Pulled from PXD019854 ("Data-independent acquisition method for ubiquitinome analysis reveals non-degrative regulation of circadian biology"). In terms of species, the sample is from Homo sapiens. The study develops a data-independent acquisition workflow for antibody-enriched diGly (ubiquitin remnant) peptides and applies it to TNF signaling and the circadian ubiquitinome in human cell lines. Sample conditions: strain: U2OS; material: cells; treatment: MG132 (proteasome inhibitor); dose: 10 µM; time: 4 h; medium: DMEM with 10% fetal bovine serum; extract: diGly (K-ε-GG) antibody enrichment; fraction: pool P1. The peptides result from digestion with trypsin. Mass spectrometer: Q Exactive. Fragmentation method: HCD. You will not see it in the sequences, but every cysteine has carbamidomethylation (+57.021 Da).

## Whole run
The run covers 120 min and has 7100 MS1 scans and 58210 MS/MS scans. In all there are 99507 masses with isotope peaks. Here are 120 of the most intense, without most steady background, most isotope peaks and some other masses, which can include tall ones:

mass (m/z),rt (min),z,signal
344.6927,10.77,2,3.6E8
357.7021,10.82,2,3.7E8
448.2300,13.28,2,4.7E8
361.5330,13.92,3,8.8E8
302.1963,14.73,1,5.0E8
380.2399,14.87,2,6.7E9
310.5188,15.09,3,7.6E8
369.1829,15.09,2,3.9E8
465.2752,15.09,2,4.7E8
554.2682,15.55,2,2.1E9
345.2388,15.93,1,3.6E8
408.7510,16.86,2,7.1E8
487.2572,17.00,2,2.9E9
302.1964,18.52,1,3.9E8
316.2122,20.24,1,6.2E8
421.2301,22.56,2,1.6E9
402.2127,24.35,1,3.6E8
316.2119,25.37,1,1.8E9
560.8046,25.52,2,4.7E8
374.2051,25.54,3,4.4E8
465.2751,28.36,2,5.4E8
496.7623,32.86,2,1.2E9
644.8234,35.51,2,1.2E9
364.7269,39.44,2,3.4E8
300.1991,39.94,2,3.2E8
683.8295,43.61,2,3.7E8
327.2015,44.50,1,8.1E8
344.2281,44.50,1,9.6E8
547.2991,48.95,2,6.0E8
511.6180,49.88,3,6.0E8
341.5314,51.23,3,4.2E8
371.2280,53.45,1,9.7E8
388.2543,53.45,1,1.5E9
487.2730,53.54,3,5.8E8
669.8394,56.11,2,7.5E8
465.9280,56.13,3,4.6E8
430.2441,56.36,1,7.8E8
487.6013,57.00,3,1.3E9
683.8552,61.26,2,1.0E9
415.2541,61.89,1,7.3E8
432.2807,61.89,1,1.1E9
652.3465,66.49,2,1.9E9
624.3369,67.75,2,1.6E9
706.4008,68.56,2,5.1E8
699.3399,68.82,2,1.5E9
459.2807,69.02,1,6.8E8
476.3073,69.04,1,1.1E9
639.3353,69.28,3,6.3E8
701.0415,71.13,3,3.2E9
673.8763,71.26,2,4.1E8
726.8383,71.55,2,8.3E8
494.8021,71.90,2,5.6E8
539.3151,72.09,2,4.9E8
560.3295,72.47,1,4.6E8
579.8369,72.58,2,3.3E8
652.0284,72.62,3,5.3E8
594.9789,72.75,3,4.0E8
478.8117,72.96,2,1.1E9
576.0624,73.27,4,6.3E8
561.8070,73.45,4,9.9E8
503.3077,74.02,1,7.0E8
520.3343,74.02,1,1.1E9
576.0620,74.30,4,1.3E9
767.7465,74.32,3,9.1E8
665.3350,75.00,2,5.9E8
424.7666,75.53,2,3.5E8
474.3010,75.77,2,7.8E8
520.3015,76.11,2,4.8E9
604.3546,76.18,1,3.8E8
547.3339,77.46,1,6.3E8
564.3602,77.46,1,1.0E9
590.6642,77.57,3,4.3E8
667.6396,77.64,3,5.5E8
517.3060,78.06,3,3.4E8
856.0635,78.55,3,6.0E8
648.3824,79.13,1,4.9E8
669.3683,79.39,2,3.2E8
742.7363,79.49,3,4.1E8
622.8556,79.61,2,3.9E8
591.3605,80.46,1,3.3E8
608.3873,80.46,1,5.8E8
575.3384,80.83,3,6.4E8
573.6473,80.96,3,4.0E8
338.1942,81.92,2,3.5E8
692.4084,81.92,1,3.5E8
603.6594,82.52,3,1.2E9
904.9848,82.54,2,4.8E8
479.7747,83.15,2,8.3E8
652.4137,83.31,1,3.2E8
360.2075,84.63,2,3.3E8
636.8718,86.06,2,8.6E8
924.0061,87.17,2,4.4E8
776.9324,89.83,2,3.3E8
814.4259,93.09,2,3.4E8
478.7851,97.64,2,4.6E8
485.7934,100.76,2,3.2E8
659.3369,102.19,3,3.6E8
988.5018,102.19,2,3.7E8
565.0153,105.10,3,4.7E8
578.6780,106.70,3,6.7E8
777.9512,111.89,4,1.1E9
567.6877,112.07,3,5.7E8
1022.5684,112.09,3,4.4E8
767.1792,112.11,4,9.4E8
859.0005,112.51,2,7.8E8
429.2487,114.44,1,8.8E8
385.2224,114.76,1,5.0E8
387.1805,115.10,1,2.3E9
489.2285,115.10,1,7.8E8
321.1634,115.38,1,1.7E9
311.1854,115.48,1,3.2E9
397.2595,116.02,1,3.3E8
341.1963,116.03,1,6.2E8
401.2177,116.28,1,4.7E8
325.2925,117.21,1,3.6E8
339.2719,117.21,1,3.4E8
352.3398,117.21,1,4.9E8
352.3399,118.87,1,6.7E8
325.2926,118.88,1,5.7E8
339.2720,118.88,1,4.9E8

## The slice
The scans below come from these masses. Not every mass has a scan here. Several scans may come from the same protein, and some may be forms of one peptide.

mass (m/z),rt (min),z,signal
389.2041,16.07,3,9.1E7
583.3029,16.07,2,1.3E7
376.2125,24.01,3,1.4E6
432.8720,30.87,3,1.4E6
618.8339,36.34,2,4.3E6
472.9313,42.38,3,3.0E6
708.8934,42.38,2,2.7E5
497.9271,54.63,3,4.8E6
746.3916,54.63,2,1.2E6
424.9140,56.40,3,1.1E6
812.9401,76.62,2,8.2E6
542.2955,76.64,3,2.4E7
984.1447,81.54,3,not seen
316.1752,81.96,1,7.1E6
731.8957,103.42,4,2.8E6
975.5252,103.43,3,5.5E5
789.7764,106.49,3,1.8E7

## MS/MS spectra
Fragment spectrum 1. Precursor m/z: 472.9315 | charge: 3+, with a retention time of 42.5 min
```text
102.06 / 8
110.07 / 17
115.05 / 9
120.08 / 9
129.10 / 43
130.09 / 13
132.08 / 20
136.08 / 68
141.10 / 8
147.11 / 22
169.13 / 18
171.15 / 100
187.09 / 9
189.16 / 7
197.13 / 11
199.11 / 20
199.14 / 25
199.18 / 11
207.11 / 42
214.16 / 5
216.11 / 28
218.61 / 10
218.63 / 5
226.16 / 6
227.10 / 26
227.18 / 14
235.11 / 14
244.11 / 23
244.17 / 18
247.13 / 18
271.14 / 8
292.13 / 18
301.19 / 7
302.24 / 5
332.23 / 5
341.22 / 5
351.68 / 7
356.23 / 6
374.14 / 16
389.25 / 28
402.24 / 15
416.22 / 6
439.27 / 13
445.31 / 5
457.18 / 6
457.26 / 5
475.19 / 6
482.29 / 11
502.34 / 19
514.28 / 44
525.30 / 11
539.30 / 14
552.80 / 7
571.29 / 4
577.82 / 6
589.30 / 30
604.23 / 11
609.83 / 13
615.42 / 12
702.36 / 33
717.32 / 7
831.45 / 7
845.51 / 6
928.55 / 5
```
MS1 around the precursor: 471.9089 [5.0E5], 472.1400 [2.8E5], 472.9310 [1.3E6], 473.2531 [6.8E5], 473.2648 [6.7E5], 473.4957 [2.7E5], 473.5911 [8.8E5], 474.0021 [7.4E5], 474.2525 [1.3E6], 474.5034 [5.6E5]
Explained peaks: E immonium 102.06 | y1-H2O 129.10 | y1-NH3 130.09 | y1 147.11 | a2 171.15 | b2 199.14 | internal PEM(+15.99) 374.14 | y2 389.25 | internal TEIL 457.26 | internal PEM(+15.99)T 475.19 | y3 502.34 | y9-CH4SO^2 577.82 | internal PEM(+15.99)TE 604.23 | y9^2 609.83 | y4 615.42 | internal PEM(+15.99)TEI 717.32 | y6 845.51 | y7-CH4SO 928.55
Sequences that fit:
#1 VVPEM(+15.99)TEILK(+114.04)K - almost certain, 99%
Protein: Electron transfer flavoprotein subunit alpha, mitochondrial (ETFA, P13804)

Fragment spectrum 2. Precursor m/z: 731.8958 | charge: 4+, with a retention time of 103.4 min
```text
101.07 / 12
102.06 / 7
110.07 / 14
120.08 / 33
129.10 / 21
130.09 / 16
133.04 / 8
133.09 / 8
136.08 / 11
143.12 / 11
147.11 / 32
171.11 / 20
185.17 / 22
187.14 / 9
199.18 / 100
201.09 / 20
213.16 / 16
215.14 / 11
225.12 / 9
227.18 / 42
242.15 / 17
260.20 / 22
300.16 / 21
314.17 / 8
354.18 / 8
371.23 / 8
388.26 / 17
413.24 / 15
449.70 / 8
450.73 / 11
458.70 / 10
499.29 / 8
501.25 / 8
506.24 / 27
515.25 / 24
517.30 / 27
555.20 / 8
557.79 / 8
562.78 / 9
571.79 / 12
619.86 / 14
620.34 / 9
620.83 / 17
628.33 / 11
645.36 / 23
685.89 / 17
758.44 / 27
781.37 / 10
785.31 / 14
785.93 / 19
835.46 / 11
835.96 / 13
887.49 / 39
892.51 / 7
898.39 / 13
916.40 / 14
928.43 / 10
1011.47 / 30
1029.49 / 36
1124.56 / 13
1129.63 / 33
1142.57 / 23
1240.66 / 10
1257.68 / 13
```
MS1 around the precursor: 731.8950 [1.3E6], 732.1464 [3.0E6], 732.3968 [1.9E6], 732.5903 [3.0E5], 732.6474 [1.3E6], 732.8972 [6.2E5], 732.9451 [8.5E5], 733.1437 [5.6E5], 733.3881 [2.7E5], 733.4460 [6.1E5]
Explained peaks: Q immonium 101.07 | E immonium 102.06 | H immonium 110.07 | F immonium 120.08 | y1-H2O 129.10 | y1-NH3 130.09 | C(cam) immonium 133.04 | internal VA-CO 143.12 | y1 147.11 | internal VA 171.11 | internal IV-CO 185.17 | internal TI-CO 187.14 | a2 199.18 | internal AE 201.09 | internal IV 213.16 | internal TI 215.14 | b2 227.18 | internal LQ 242.15 | y2 260.20 | internal VAE 300.16 | internal AEL 314.17 | y3-NH3 371.23 | y3 388.26 | internal IVAE 413.24 | y4-H2O 499.29 | b8-H2O^2 506.24 | b8^2 515.25 | y4 517.30 | internal CEHQ 555.20 | b9-H2O^2 562.78 | b9^2 571.79 | y9-H2O^2 620.34 | y9-NH3^2 620.83 | b10^2 628.33 | y5 645.36 | y10^2 685.89 | y6 758.44 | b6 781.37 | y12^2 785.93 | y13^2 835.46 | y13^2 isotope 835.96 | y7 887.49 | b7 928.43 | b8-H2O 1011.47 | b8 1029.49 | b9-H2O 1124.56 | y8 1129.63 | b9 1142.57 | y9-NH3 1240.66 | y9 1257.68
Sequences that fit:
#1 LLCEHQFTIIVAELQK(+114.04)ELQEQLK - almost certain, 99%
Protein: Nuclear pore complex protein Nup155 (NUP155, O75694)

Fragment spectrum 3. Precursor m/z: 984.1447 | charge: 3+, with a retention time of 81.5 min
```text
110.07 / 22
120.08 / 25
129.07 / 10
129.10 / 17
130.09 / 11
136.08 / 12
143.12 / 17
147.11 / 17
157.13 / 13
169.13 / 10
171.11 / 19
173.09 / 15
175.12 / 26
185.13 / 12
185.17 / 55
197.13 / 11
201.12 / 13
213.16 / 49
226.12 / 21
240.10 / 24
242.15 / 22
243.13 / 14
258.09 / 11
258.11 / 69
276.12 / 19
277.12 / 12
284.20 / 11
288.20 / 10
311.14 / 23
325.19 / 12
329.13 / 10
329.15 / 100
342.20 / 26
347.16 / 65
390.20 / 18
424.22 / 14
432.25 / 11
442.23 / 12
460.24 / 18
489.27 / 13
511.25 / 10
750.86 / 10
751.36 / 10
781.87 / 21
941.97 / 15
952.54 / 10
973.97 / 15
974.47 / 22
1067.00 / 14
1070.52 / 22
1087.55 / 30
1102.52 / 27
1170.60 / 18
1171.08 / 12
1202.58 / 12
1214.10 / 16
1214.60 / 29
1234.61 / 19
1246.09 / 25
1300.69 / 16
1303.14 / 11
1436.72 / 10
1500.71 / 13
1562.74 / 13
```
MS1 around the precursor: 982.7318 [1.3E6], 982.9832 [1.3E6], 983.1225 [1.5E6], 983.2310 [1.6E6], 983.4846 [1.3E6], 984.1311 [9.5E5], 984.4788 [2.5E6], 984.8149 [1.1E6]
Explained peaks: H immonium 110.07 | F immonium 120.08 | y1 175.12 | b3-H2O 258.11 | b3 276.12 | b4-H2O 329.15 | b4 347.16 | internal EFL 390.20 | a5 432.25 | b5-H2O 442.23 | b5 460.24 | y11^2 750.86 | y11^2 isotope 751.36 | y15-CH4SO^2 941.97 | y15^2 973.97 | y7-H2O 974.47 | y17^2 1067.00 | y18-CH4SO^2 1070.52 | y18^2 1102.52 | y20^2 1202.58 | y21-CH4SO^2 1214.10 | y21-CH4SO^2 isotope 1214.60 | y9 1234.61 | y21^2 1246.09 | y11-CH4SO 1436.72 | y11 1500.71
Sequences that fit:
#1 SSTAISSIAADGEFLHELEEK(+114.04)M(+15.99)EVAR - highly likely, 90%
Protein: Nuclear pore complex protein Nup155 (NUP155, O75694)

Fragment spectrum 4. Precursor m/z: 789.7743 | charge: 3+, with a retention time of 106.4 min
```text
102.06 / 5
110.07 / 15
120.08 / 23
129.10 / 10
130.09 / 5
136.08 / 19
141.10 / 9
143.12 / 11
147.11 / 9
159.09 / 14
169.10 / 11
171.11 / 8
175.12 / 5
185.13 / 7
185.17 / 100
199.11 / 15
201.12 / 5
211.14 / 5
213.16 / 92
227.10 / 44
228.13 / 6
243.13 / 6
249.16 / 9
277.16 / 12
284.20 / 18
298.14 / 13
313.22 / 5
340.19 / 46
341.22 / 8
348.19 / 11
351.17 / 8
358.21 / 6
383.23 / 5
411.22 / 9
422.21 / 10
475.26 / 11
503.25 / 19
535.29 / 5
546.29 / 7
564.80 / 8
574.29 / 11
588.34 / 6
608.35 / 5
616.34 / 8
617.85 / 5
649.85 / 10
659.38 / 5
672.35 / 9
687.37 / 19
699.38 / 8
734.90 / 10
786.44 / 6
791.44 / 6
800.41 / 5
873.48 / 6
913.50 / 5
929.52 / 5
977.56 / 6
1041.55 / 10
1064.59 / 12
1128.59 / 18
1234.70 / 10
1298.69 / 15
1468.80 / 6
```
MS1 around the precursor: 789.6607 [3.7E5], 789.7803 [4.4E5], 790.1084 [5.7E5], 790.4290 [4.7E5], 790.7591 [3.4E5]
Explained peaks: E immonium 102.06 | H immonium 110.07 | y1-H2O 129.10 | y1-NH3 130.09 | Y immonium 136.08 | internal AP-CO 141.10 | internal VA-CO 143.12 | y1 147.11 | internal AP 169.10 | internal VA 171.11 | internal IA 185.13 | a2 185.17 | internal PE-CO 199.11 | internal IS 201.12 | b2 213.16 | internal PE 227.10 | internal AVG 228.13 | internal EL 243.13 | internal LY-CO 249.16 | internal LY 277.16 | b3 284.20 | internal APE 298.14 | internal PEL 340.19 | internal IAVG 341.22 | internal YIA 348.19 | y3 351.17 | y4-CH4SO 358.21 | internal APEL 411.22 | y4 422.21 | internal PELY 503.25 | y5 535.29 | y11^2 564.80 | y6-CH4SO 608.35 | internal PELYI 616.34 | y13-CH4SO^2 617.85 | y13^2 649.85 | y6 672.35 | internal PELYIA 687.37 | y14^2 699.38 | y15^2 734.90 | b7 786.44 | y16^2 791.44 | y7 800.41 | y8 913.50 | y18^2 929.52 | y10-CH4SO 977.56 | y10 1041.55 | y11-CH4SO 1064.59 | y11 1128.59 | y13-CH4SO 1234.70 | y13 1298.69 | y15 1468.80
Sequences that fit:
#1 IVAPELYIAVGISGAIQHLAGM(+15.99)K - almost certain, 99%
Protein: Electron transfer flavoprotein subunit alpha, mitochondrial (ETFA, P13804)

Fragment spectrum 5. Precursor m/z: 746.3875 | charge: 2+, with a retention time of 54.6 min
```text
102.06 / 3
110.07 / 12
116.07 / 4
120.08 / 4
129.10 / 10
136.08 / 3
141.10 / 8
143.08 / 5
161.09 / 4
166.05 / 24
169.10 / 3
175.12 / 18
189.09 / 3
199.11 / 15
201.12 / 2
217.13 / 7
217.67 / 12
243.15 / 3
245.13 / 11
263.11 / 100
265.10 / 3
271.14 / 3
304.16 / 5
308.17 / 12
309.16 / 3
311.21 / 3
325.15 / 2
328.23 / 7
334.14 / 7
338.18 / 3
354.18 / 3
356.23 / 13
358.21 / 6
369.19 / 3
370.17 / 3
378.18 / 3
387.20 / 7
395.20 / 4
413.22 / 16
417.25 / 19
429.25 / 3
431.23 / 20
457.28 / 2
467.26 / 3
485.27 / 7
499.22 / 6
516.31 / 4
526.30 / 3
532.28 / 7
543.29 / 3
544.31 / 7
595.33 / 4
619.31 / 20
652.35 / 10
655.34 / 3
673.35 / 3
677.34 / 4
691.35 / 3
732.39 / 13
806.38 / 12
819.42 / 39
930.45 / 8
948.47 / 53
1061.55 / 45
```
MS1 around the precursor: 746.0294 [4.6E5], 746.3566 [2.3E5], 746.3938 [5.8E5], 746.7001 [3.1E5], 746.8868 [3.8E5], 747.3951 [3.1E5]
Explained peaks: E immonium 102.06 | a2 161.09 | y1 175.12 | b2 189.09 | internal SL 201.12 | y2 304.16 | internal K(+114.04)L-CO 328.23 | internal K(+114.04)L 356.23 | b3-H2O 413.22 | y3 417.25 | b3 431.23 | internal TK(+114.04)L 457.28 | internal K(+114.04)LE-H2O 467.26 | internal K(+114.04)LE 485.27 | a4 516.31 | b4-H2O 526.30 | y4 532.28 | b4 544.31 | y5 619.31 | y10^2 652.35 | b5-H2O 655.34 | b5 673.35 | y6 732.39 | y7 819.42 | y8-H2O 930.45 | y8 948.47 | y9 1061.55
Sequences that fit:
#1 STK(+114.04)LESLSDLER - almost certain, 99%
Protein: Lysine-specific demethylase 5B (KDM5B, Q9UGL1)

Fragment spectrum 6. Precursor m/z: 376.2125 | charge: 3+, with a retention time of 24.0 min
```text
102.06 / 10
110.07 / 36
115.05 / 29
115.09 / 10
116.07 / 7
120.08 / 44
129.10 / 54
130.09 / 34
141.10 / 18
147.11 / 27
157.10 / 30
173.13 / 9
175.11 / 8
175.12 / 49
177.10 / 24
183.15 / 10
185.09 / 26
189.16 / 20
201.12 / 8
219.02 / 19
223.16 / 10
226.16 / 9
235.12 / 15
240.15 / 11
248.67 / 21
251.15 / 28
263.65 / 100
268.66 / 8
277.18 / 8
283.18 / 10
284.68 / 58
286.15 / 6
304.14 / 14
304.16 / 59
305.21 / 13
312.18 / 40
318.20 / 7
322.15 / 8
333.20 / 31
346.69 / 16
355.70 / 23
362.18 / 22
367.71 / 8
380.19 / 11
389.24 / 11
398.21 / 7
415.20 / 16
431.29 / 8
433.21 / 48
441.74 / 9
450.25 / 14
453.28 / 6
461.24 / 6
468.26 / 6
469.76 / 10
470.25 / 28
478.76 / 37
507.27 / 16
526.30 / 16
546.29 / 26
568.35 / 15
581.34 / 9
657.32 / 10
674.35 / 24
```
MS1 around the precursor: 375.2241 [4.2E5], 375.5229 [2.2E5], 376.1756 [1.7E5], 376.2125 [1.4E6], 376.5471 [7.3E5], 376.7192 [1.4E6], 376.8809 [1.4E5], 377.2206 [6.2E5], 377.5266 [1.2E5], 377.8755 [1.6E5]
Explained peaks: E immonium 102.06 | y1 175.12 | a2 183.15 | y2-H2O 286.15 | y2 304.16 | y3-H2O 415.20 | y3 433.21 | b3 453.28 | internal PK(+114.04)Q 468.26 | y7^2 507.27 | y4 546.29 | b4 581.34 | y5-NH3 657.32 | y5 674.35
Sequences that fit:
#1 LPK(+114.04)QIEER - almost certain, 99%
Protein: Tetratricopeptide repeat protein 1 (TTC1, Q99614)

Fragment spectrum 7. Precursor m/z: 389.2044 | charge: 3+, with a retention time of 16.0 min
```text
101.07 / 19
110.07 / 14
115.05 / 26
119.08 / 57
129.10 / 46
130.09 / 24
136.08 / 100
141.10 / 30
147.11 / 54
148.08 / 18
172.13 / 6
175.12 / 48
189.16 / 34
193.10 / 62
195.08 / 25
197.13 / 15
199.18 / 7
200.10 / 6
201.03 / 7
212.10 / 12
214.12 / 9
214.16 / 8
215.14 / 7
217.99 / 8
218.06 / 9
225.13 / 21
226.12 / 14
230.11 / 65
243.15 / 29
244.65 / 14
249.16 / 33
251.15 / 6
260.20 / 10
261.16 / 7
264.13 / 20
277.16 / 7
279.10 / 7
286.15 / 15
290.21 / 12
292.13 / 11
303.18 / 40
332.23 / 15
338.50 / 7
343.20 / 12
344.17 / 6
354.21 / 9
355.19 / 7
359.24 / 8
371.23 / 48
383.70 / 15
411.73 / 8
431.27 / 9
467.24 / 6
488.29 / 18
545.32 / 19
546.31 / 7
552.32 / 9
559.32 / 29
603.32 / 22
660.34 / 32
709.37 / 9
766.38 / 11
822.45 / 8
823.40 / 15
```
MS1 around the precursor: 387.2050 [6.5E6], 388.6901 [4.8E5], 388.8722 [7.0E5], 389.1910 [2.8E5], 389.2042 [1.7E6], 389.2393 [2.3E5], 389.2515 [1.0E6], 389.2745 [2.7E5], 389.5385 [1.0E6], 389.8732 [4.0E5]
Explained peaks: Q immonium 101.07 | Y immonium 136.08 | y1 175.12 | b2-H2O 212.10 | b2 230.11 | y2-NH3 286.15 | y2 303.18 | b3 343.20 | y3 545.32 | y4 660.34 | y5 823.40
Sequences that fit:
#1 TQLYDK(+114.04)QR - almost certain, 99%
Protein: Transmembrane emp24 domain-containing protein 9 (TMED9, Q9BVK6)

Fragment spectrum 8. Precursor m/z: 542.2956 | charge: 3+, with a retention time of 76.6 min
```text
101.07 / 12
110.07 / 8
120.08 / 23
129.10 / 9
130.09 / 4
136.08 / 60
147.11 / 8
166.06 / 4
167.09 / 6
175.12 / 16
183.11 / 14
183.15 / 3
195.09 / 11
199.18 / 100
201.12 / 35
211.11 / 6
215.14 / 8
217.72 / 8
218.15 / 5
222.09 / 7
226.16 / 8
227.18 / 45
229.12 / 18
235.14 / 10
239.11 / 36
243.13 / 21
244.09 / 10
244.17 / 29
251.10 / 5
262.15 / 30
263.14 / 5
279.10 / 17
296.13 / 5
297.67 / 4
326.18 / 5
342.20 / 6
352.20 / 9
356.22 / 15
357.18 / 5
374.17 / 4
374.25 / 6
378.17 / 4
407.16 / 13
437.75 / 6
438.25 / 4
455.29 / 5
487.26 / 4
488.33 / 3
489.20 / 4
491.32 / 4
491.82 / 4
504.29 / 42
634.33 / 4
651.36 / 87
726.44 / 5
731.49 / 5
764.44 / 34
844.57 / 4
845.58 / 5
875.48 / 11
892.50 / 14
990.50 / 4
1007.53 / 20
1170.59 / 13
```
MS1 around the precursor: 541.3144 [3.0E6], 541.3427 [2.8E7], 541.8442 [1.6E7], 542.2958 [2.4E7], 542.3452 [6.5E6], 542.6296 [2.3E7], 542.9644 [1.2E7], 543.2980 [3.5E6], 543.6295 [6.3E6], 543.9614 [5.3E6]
Explained peaks: Q immonium 101.07 | F immonium 120.08 | Y immonium 136.08 | y1 175.12 | a2 199.18 | internal EV-CO 201.12 | internal EV-H2O 211.11 | internal LE-CO 215.14 | b2 227.18 | internal EV 229.12 | internal VY-CO 235.14 | internal LE 243.13 | internal DQ 244.09 | internal YD-CO 251.10 | y2 262.15 | internal VY 263.14 | internal YD 279.10 | y4^2 326.18 | internal LEV 342.20 | b3 356.22 | internal DQL 357.18 | internal VYD 378.17 | internal YDQ 407.16 | y6-H2O^2 437.75 | y6-NH3^2 438.25 | b4 455.29 | y3-NH3 487.26 | y3 504.29 | y4-NH3 634.33 | y4 651.36 | y5 764.44 | y6-NH3 875.48 | y6 892.50 | y7-NH3 990.50 | y7 1007.53 | y8 1170.59
Sequences that fit:
#1 LLEVYDQLFK(+114.04)SR - almost certain, 99%
Protein: Nuclear pore complex protein Nup155 (NUP155, O75694)

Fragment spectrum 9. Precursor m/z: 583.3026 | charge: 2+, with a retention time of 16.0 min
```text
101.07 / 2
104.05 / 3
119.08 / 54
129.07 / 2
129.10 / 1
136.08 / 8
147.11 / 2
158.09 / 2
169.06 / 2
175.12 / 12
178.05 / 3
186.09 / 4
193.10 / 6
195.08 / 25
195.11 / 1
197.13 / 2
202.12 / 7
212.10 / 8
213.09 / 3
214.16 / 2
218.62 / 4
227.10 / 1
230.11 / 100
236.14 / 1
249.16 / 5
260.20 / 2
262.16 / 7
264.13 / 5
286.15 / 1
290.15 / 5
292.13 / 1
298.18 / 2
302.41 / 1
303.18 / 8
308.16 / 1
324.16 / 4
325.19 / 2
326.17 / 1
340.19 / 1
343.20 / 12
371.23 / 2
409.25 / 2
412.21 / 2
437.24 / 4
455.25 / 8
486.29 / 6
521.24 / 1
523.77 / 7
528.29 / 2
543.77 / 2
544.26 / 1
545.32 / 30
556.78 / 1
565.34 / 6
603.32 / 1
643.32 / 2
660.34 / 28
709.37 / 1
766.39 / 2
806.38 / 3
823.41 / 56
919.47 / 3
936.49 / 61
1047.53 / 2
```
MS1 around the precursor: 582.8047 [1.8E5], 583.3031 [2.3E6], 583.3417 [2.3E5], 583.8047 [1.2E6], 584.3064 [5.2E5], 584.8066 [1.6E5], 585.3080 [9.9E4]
The same neutral mass as scan 7, at another charge and at about the same time. Shared peaks include scan 7's b2, b3, y1, y2, y3, y4 and y5.
Explained peaks: Q immonium 101.07 | Y immonium 136.08 | y1-NH3 158.09 | y1 175.12 | a2 202.12 | b2-H2O 212.10 | b2-NH3 213.09 | b2 230.11 | y2-NH3 286.15 | y2 303.18 | b3-H2O 325.19 | b3-NH3 326.17 | b3 343.20 | y5^2 412.21 | internal YDK(+114.04) 521.24 | y7-H2O^2 523.77 | y3-NH3 528.29 | y3 545.32 | y4-NH3 643.32 | y4 660.34 | y5-NH3 806.38 | y5 823.41 | y6-NH3 919.47 | y6 936.49 | y7-NH3 1047.53
Sequences that fit:
#1 TQLYDK(+114.04)QR - almost certain, 99%
Protein: Transmembrane emp24 domain-containing protein 9 (TMED9, Q9BVK6)

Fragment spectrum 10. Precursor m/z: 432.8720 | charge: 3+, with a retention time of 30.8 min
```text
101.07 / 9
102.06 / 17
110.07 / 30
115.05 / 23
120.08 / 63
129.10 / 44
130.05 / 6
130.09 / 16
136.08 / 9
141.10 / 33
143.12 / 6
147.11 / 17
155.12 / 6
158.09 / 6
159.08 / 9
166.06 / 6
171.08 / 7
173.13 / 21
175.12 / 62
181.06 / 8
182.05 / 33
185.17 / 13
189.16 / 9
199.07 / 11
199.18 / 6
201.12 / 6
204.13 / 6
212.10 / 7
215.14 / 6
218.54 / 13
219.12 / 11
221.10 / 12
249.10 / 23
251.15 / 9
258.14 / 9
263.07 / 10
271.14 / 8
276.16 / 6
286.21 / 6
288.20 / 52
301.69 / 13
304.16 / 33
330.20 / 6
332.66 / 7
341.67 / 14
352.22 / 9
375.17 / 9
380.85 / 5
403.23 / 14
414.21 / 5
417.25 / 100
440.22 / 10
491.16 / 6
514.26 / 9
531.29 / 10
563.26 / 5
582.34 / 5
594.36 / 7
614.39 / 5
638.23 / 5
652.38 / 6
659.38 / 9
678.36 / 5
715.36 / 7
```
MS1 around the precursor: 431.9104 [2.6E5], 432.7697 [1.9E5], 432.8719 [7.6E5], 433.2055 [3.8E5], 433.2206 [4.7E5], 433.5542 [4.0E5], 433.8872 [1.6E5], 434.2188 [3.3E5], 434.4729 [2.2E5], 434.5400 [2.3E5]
Explained peaks: E immonium 102.06 | F immonium 120.08 | y1-NH3 158.09 | y1 175.12 | b2-CH4SO 199.07 | b2 263.07 | y2 304.16 | y4^2 330.20 | y3 417.25 | b4 491.16 | b5 638.23 | y4 659.38
Sequences that fit:
#1 DM(+15.99)NNFK(+114.04)LER - almost certain, 99%
Protein: Lysine-specific demethylase 5B (KDM5B, Q9UGL1)

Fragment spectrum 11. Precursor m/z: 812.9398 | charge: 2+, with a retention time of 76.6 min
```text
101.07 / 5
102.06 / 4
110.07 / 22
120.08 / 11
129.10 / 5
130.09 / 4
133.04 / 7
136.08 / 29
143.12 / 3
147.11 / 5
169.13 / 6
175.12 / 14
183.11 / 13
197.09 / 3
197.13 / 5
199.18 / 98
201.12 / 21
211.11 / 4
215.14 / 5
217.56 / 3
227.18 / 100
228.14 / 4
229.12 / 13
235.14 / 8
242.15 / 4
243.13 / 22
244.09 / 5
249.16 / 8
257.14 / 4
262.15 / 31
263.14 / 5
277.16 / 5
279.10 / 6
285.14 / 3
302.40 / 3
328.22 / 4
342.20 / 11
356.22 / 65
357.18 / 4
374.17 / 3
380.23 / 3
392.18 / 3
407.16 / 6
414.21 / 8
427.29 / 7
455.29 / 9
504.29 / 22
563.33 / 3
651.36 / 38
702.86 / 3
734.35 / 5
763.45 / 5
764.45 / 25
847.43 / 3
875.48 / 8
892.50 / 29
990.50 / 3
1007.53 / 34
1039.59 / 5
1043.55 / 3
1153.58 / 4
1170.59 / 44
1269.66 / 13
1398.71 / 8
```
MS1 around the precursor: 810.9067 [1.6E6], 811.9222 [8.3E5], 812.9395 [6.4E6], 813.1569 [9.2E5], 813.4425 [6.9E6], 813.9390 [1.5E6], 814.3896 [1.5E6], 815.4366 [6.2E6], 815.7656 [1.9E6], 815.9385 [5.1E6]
The same neutral mass as scan 8, at another charge and at about the same time. Shared peaks include that scan's y1, y2, y3, y4, y5, y6, y7 and y8.
Explained peaks: Q immonium 101.07 | E immonium 102.06 | F immonium 120.08 | Y immonium 136.08 | y1 175.12 | a2 199.18 | internal EV-CO 201.12 | internal EV-H2O 211.11 | internal LE-CO 215.14 | b2 227.18 | internal EV 229.12 | internal VY-CO 235.14 | internal QL 242.15 | internal LE 243.13 | internal DQ 244.09 | y2 262.15 | internal VY 263.14 | internal YD 279.10 | a3 328.22 | internal LEV 342.20 | b3 356.22 | internal DQL 357.18 | internal EVY-H2O 374.17 | internal EVY 392.18 | internal YDQ 407.16 | a4 427.29 | b4 455.29 | y3 504.29 | y4 651.36 | y5 764.45 | y6-NH3 875.48 | y6 892.50 | y7-NH3 990.50 | y7 1007.53 | y8 1170.59 | y9 1269.66 | y10 1398.71
Sequences that fit:
#1 LLEVYDQLFK(+114.04)SR - almost certain, 99%
Protein: Nuclear pore complex protein Nup155 (NUP155, O75694)

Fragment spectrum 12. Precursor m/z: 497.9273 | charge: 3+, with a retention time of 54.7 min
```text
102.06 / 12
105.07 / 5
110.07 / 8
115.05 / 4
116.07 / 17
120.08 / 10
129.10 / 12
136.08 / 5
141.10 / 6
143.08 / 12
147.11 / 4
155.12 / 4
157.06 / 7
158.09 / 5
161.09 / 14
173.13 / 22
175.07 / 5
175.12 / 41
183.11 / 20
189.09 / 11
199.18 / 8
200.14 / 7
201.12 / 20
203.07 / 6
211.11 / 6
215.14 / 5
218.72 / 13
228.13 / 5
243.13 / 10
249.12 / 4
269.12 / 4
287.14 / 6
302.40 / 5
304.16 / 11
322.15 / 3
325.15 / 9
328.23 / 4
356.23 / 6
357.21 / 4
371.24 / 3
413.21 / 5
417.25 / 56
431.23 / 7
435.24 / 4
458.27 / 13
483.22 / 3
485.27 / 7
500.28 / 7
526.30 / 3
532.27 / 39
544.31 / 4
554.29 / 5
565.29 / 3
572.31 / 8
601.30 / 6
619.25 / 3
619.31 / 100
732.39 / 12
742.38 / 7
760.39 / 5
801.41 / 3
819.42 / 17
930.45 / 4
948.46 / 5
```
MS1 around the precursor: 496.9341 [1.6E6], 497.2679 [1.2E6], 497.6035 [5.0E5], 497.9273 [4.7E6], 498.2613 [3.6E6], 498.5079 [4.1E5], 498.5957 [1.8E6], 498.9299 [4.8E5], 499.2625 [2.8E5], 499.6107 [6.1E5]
The same neutral mass as scan 5, at another charge and at about the same time. Shared peaks include that scan's y1, y2, y3, y4, y5, y6, y7 and y8.
Explained peaks: E immonium 102.06 | y1-NH3 158.09 | a2 161.09 | internal SL-CO 173.13 | internal SD-CO 175.07 | y1 175.12 | internal SL-H2O 183.11 | b2 189.09 | internal SL 201.12 | internal SD 203.07 | internal LE-CO 215.14 | internal LE 243.13 | y2-NH3 287.14 | y2 304.16 | internal K(+114.04)L-CO 328.23 | internal K(+114.04)L 356.23 | b3-H2O 413.21 | y3 417.25 | b3 431.23 | internal K(+114.04)LE 485.27 | b4-H2O 526.30 | y4 532.27 | b4 544.31 | internal K(+114.04)LES 572.31 | y5-H2O 601.30 | y5 619.31 | y6 732.39 | b6-H2O 742.38 | b6 760.39 | y7-H2O 801.41 | y7 819.42 | y8-H2O 930.45 | y8 948.46
Sequences that fit:
#1 STK(+114.04)LESLSDLER - almost certain, 99%
Protein: Lysine-specific demethylase 5B (KDM5B, Q9UGL1)

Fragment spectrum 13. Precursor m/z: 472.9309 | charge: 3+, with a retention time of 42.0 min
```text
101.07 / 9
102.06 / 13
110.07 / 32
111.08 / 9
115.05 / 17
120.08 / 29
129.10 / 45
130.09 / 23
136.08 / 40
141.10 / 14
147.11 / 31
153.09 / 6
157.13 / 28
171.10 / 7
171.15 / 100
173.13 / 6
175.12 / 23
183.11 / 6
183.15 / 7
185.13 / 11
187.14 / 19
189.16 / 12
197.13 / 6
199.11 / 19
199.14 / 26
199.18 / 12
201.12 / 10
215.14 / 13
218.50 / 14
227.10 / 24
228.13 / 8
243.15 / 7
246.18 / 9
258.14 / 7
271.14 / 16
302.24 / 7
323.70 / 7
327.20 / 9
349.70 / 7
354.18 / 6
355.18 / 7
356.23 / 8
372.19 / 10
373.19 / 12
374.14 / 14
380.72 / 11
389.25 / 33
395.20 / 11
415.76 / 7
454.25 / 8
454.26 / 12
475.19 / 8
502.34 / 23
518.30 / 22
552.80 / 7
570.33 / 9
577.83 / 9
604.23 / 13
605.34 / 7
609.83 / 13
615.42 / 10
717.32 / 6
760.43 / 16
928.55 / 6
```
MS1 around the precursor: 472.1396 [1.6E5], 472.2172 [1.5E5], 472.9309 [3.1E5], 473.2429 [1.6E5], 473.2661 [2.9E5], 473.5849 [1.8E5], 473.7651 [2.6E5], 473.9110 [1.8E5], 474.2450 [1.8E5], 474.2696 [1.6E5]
The same precursor as scan 1. Shared peaks include that scan's b2, y1, y2, y3, y4 and y9^2.
Explained peaks: E immonium 102.06 | y1-H2O 129.10 | y1-NH3 130.09 | y1 147.11 | a2 171.15 | b2 199.14 | internal PEM(+15.99) 374.14 | y2 389.25 | internal PEM(+15.99)T 475.19 | y3 502.34 | y9-CH4SO^2 577.83 | internal PEM(+15.99)TE 604.23 | y9^2 609.83 | y4 615.42 | internal PEM(+15.99)TEI 717.32 | y7-CH4SO 928.55
Sequences that fit:
#1 VVPEM(+15.99)TEILK(+114.04)K - almost certain, 99%
Protein: Electron transfer flavoprotein subunit alpha, mitochondrial (ETFA, P13804)

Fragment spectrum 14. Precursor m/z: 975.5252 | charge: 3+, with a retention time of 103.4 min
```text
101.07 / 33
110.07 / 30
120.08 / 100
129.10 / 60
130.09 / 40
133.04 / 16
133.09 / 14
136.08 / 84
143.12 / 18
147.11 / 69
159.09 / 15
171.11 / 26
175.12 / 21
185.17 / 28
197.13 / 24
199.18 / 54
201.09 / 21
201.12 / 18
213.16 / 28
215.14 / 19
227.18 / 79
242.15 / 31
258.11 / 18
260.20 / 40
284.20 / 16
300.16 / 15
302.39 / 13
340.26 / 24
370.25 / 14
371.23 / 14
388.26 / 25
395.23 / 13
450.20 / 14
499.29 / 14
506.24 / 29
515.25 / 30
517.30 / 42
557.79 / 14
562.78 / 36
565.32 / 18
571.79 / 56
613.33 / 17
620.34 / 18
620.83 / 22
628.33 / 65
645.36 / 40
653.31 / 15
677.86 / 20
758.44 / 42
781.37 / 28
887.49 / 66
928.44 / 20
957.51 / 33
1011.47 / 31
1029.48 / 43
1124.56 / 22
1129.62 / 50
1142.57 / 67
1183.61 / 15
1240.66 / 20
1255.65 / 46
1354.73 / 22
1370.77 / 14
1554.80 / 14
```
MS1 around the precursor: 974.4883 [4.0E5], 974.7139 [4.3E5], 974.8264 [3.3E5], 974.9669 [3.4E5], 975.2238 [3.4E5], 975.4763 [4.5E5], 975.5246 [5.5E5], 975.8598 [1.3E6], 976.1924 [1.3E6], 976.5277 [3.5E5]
The same neutral mass as scan 2, in a different charge state and at about the same time. Shared peaks include that scan's y1, y2, y3, y4, y5, y6, y7 and y8.
Explained peaks: Q immonium 101.07 | H immonium 110.07 | F immonium 120.08 | y1-H2O 129.10 | y1-NH3 130.09 | C(cam) immonium 133.04 | internal VA-CO 143.12 | y1 147.11 | internal VA 171.11 | internal IV-CO 185.17 | internal TI-H2O 197.13 | a2 199.18 | internal AE 201.09 | internal IV 213.16 | internal TI 215.14 | b2 227.18 | internal LQ 242.15 | internal QE 258.11 | y2 260.20 | internal IVA 284.20 | internal VAE 300.16 | y3-H2O 370.25 | y3-NH3 371.23 | y3 388.26 | y4-H2O 499.29 | b8-H2O^2 506.24 | b8^2 515.25 | y4 517.30 | b9-H2O^2 562.78 | y8^2 565.32 | b9^2 571.79 | internal ELQK(+114.04) 613.33 | y9-H2O^2 620.34 | y9-NH3^2 620.83 | b10^2 628.33 | y5 645.36 | b5 653.31 | b11^2 677.86 | y6 758.44 | b6 781.37 | y7 887.49 | b7 928.44 | b8-H2O 1011.47 | b8 1029.48 | b9-H2O 1124.56 | y8 1129.62 | b9 1142.57 | y9-NH3 1240.66 | b10 1255.65 | b11 1354.73 | y10 1370.77 | b13 1554.80
Sequences that fit:
#1 LLCEHQFTIIVAELQK(+114.04)ELQEQLK - almost certain, 99%
Protein: Nuclear pore complex protein Nup155 (NUP155, O75694)

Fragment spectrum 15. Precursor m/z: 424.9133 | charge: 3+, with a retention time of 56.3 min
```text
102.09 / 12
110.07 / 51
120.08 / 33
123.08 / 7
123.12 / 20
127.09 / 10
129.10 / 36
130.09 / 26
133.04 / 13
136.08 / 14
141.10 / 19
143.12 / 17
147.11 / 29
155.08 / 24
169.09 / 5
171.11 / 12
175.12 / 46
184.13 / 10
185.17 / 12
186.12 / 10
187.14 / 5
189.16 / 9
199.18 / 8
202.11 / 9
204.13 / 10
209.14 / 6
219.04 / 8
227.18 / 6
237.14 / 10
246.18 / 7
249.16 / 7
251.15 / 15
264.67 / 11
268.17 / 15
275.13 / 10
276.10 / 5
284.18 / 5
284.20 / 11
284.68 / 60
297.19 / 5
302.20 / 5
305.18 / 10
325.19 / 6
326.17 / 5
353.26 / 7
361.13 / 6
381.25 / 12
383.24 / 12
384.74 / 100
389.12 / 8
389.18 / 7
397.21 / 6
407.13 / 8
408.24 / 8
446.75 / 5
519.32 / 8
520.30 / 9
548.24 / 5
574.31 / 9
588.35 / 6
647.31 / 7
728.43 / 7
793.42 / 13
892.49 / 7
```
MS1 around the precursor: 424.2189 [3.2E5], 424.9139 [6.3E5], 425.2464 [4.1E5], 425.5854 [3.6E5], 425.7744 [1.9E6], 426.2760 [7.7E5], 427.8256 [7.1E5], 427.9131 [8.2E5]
Explained peaks: H immonium 110.07 | a2 127.09 | y1-H2O 129.10 | y1-NH3 130.09 | C(cam) immonium 133.04 | y1 147.11 | b2 155.08 | y2 246.18 | b3 268.17 | internal GLL 284.20 | a4 353.26 | b4 381.25 | y3 383.24 | y6^2 397.21 | y7^2 446.75 | y4 520.30 | internal CLHH 548.24 | y10^2 588.35 | y6 793.42 | y7 892.49
Sequences that fit:
#1 PGLLVCLHHVK - almost certain, 99%
Protein: Lysine-specific demethylase 5B (KDM5B, Q9UGL1)

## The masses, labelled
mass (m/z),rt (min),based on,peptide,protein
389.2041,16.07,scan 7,TQLYDK(+114.04)QR,TMED9
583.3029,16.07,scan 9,TQLYDK(+114.04)QR,TMED9
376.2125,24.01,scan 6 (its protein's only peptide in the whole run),LPK(+114.04)QIEER,TTC1 (rests on one peptide)
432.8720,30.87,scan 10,DM(+15.99)NNFK(+114.04)LER,KDM5B
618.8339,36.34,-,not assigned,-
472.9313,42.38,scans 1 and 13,VVPEM(+15.99)TEILK(+114.04)K,ETFA
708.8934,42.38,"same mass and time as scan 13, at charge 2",VVPEM(+15.99)TEILK(+114.04)K,ETFA
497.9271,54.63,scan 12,STK(+114.04)LESLSDLER,KDM5B
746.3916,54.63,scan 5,STK(+114.04)LESLSDLER,KDM5B
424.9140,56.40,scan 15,PGLLVCLHHVK,KDM5B
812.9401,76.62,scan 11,LLEVYDQLFK(+114.04)SR,NUP155
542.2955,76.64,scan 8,LLEVYDQLFK(+114.04)SR,NUP155
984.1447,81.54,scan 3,SSTAISSIAADGEFLHELEEK(+114.04)M(+15.99)EVAR,NUP155
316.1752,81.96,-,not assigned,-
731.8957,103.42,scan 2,LLCEHQFTIIVAELQK(+114.04)ELQEQLK,NUP155
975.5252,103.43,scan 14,LLCEHQFTIIVAELQK(+114.04)ELQEQLK,NUP155
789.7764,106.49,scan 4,IVAPELYIAVGISGAIQHLAGM(+15.99)K,ETFA

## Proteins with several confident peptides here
- Scans 1, 4 and 13: 2 peptides of Electron transfer flavoprotein subunit alpha, mitochondrial (ETFA, P13804). These scans cover residues 269-291 and 322-332 of its 333 residues.
- Scans 2, 3, 8, 11 and 14: 3 peptides of Nuclear pore complex protein Nup155 (NUP155, O75694). These scans cover residues 797-819, 1127-1152 and 1299-1310 of its 1391 residues.
- Scans 5, 10, 12 and 15: 3 peptides of Lysine-specific demethylase 5B (KDM5B, Q9UGL1). These scans cover residues 710-720, 1119-1130 and 1445-1453 of its 1544 residues.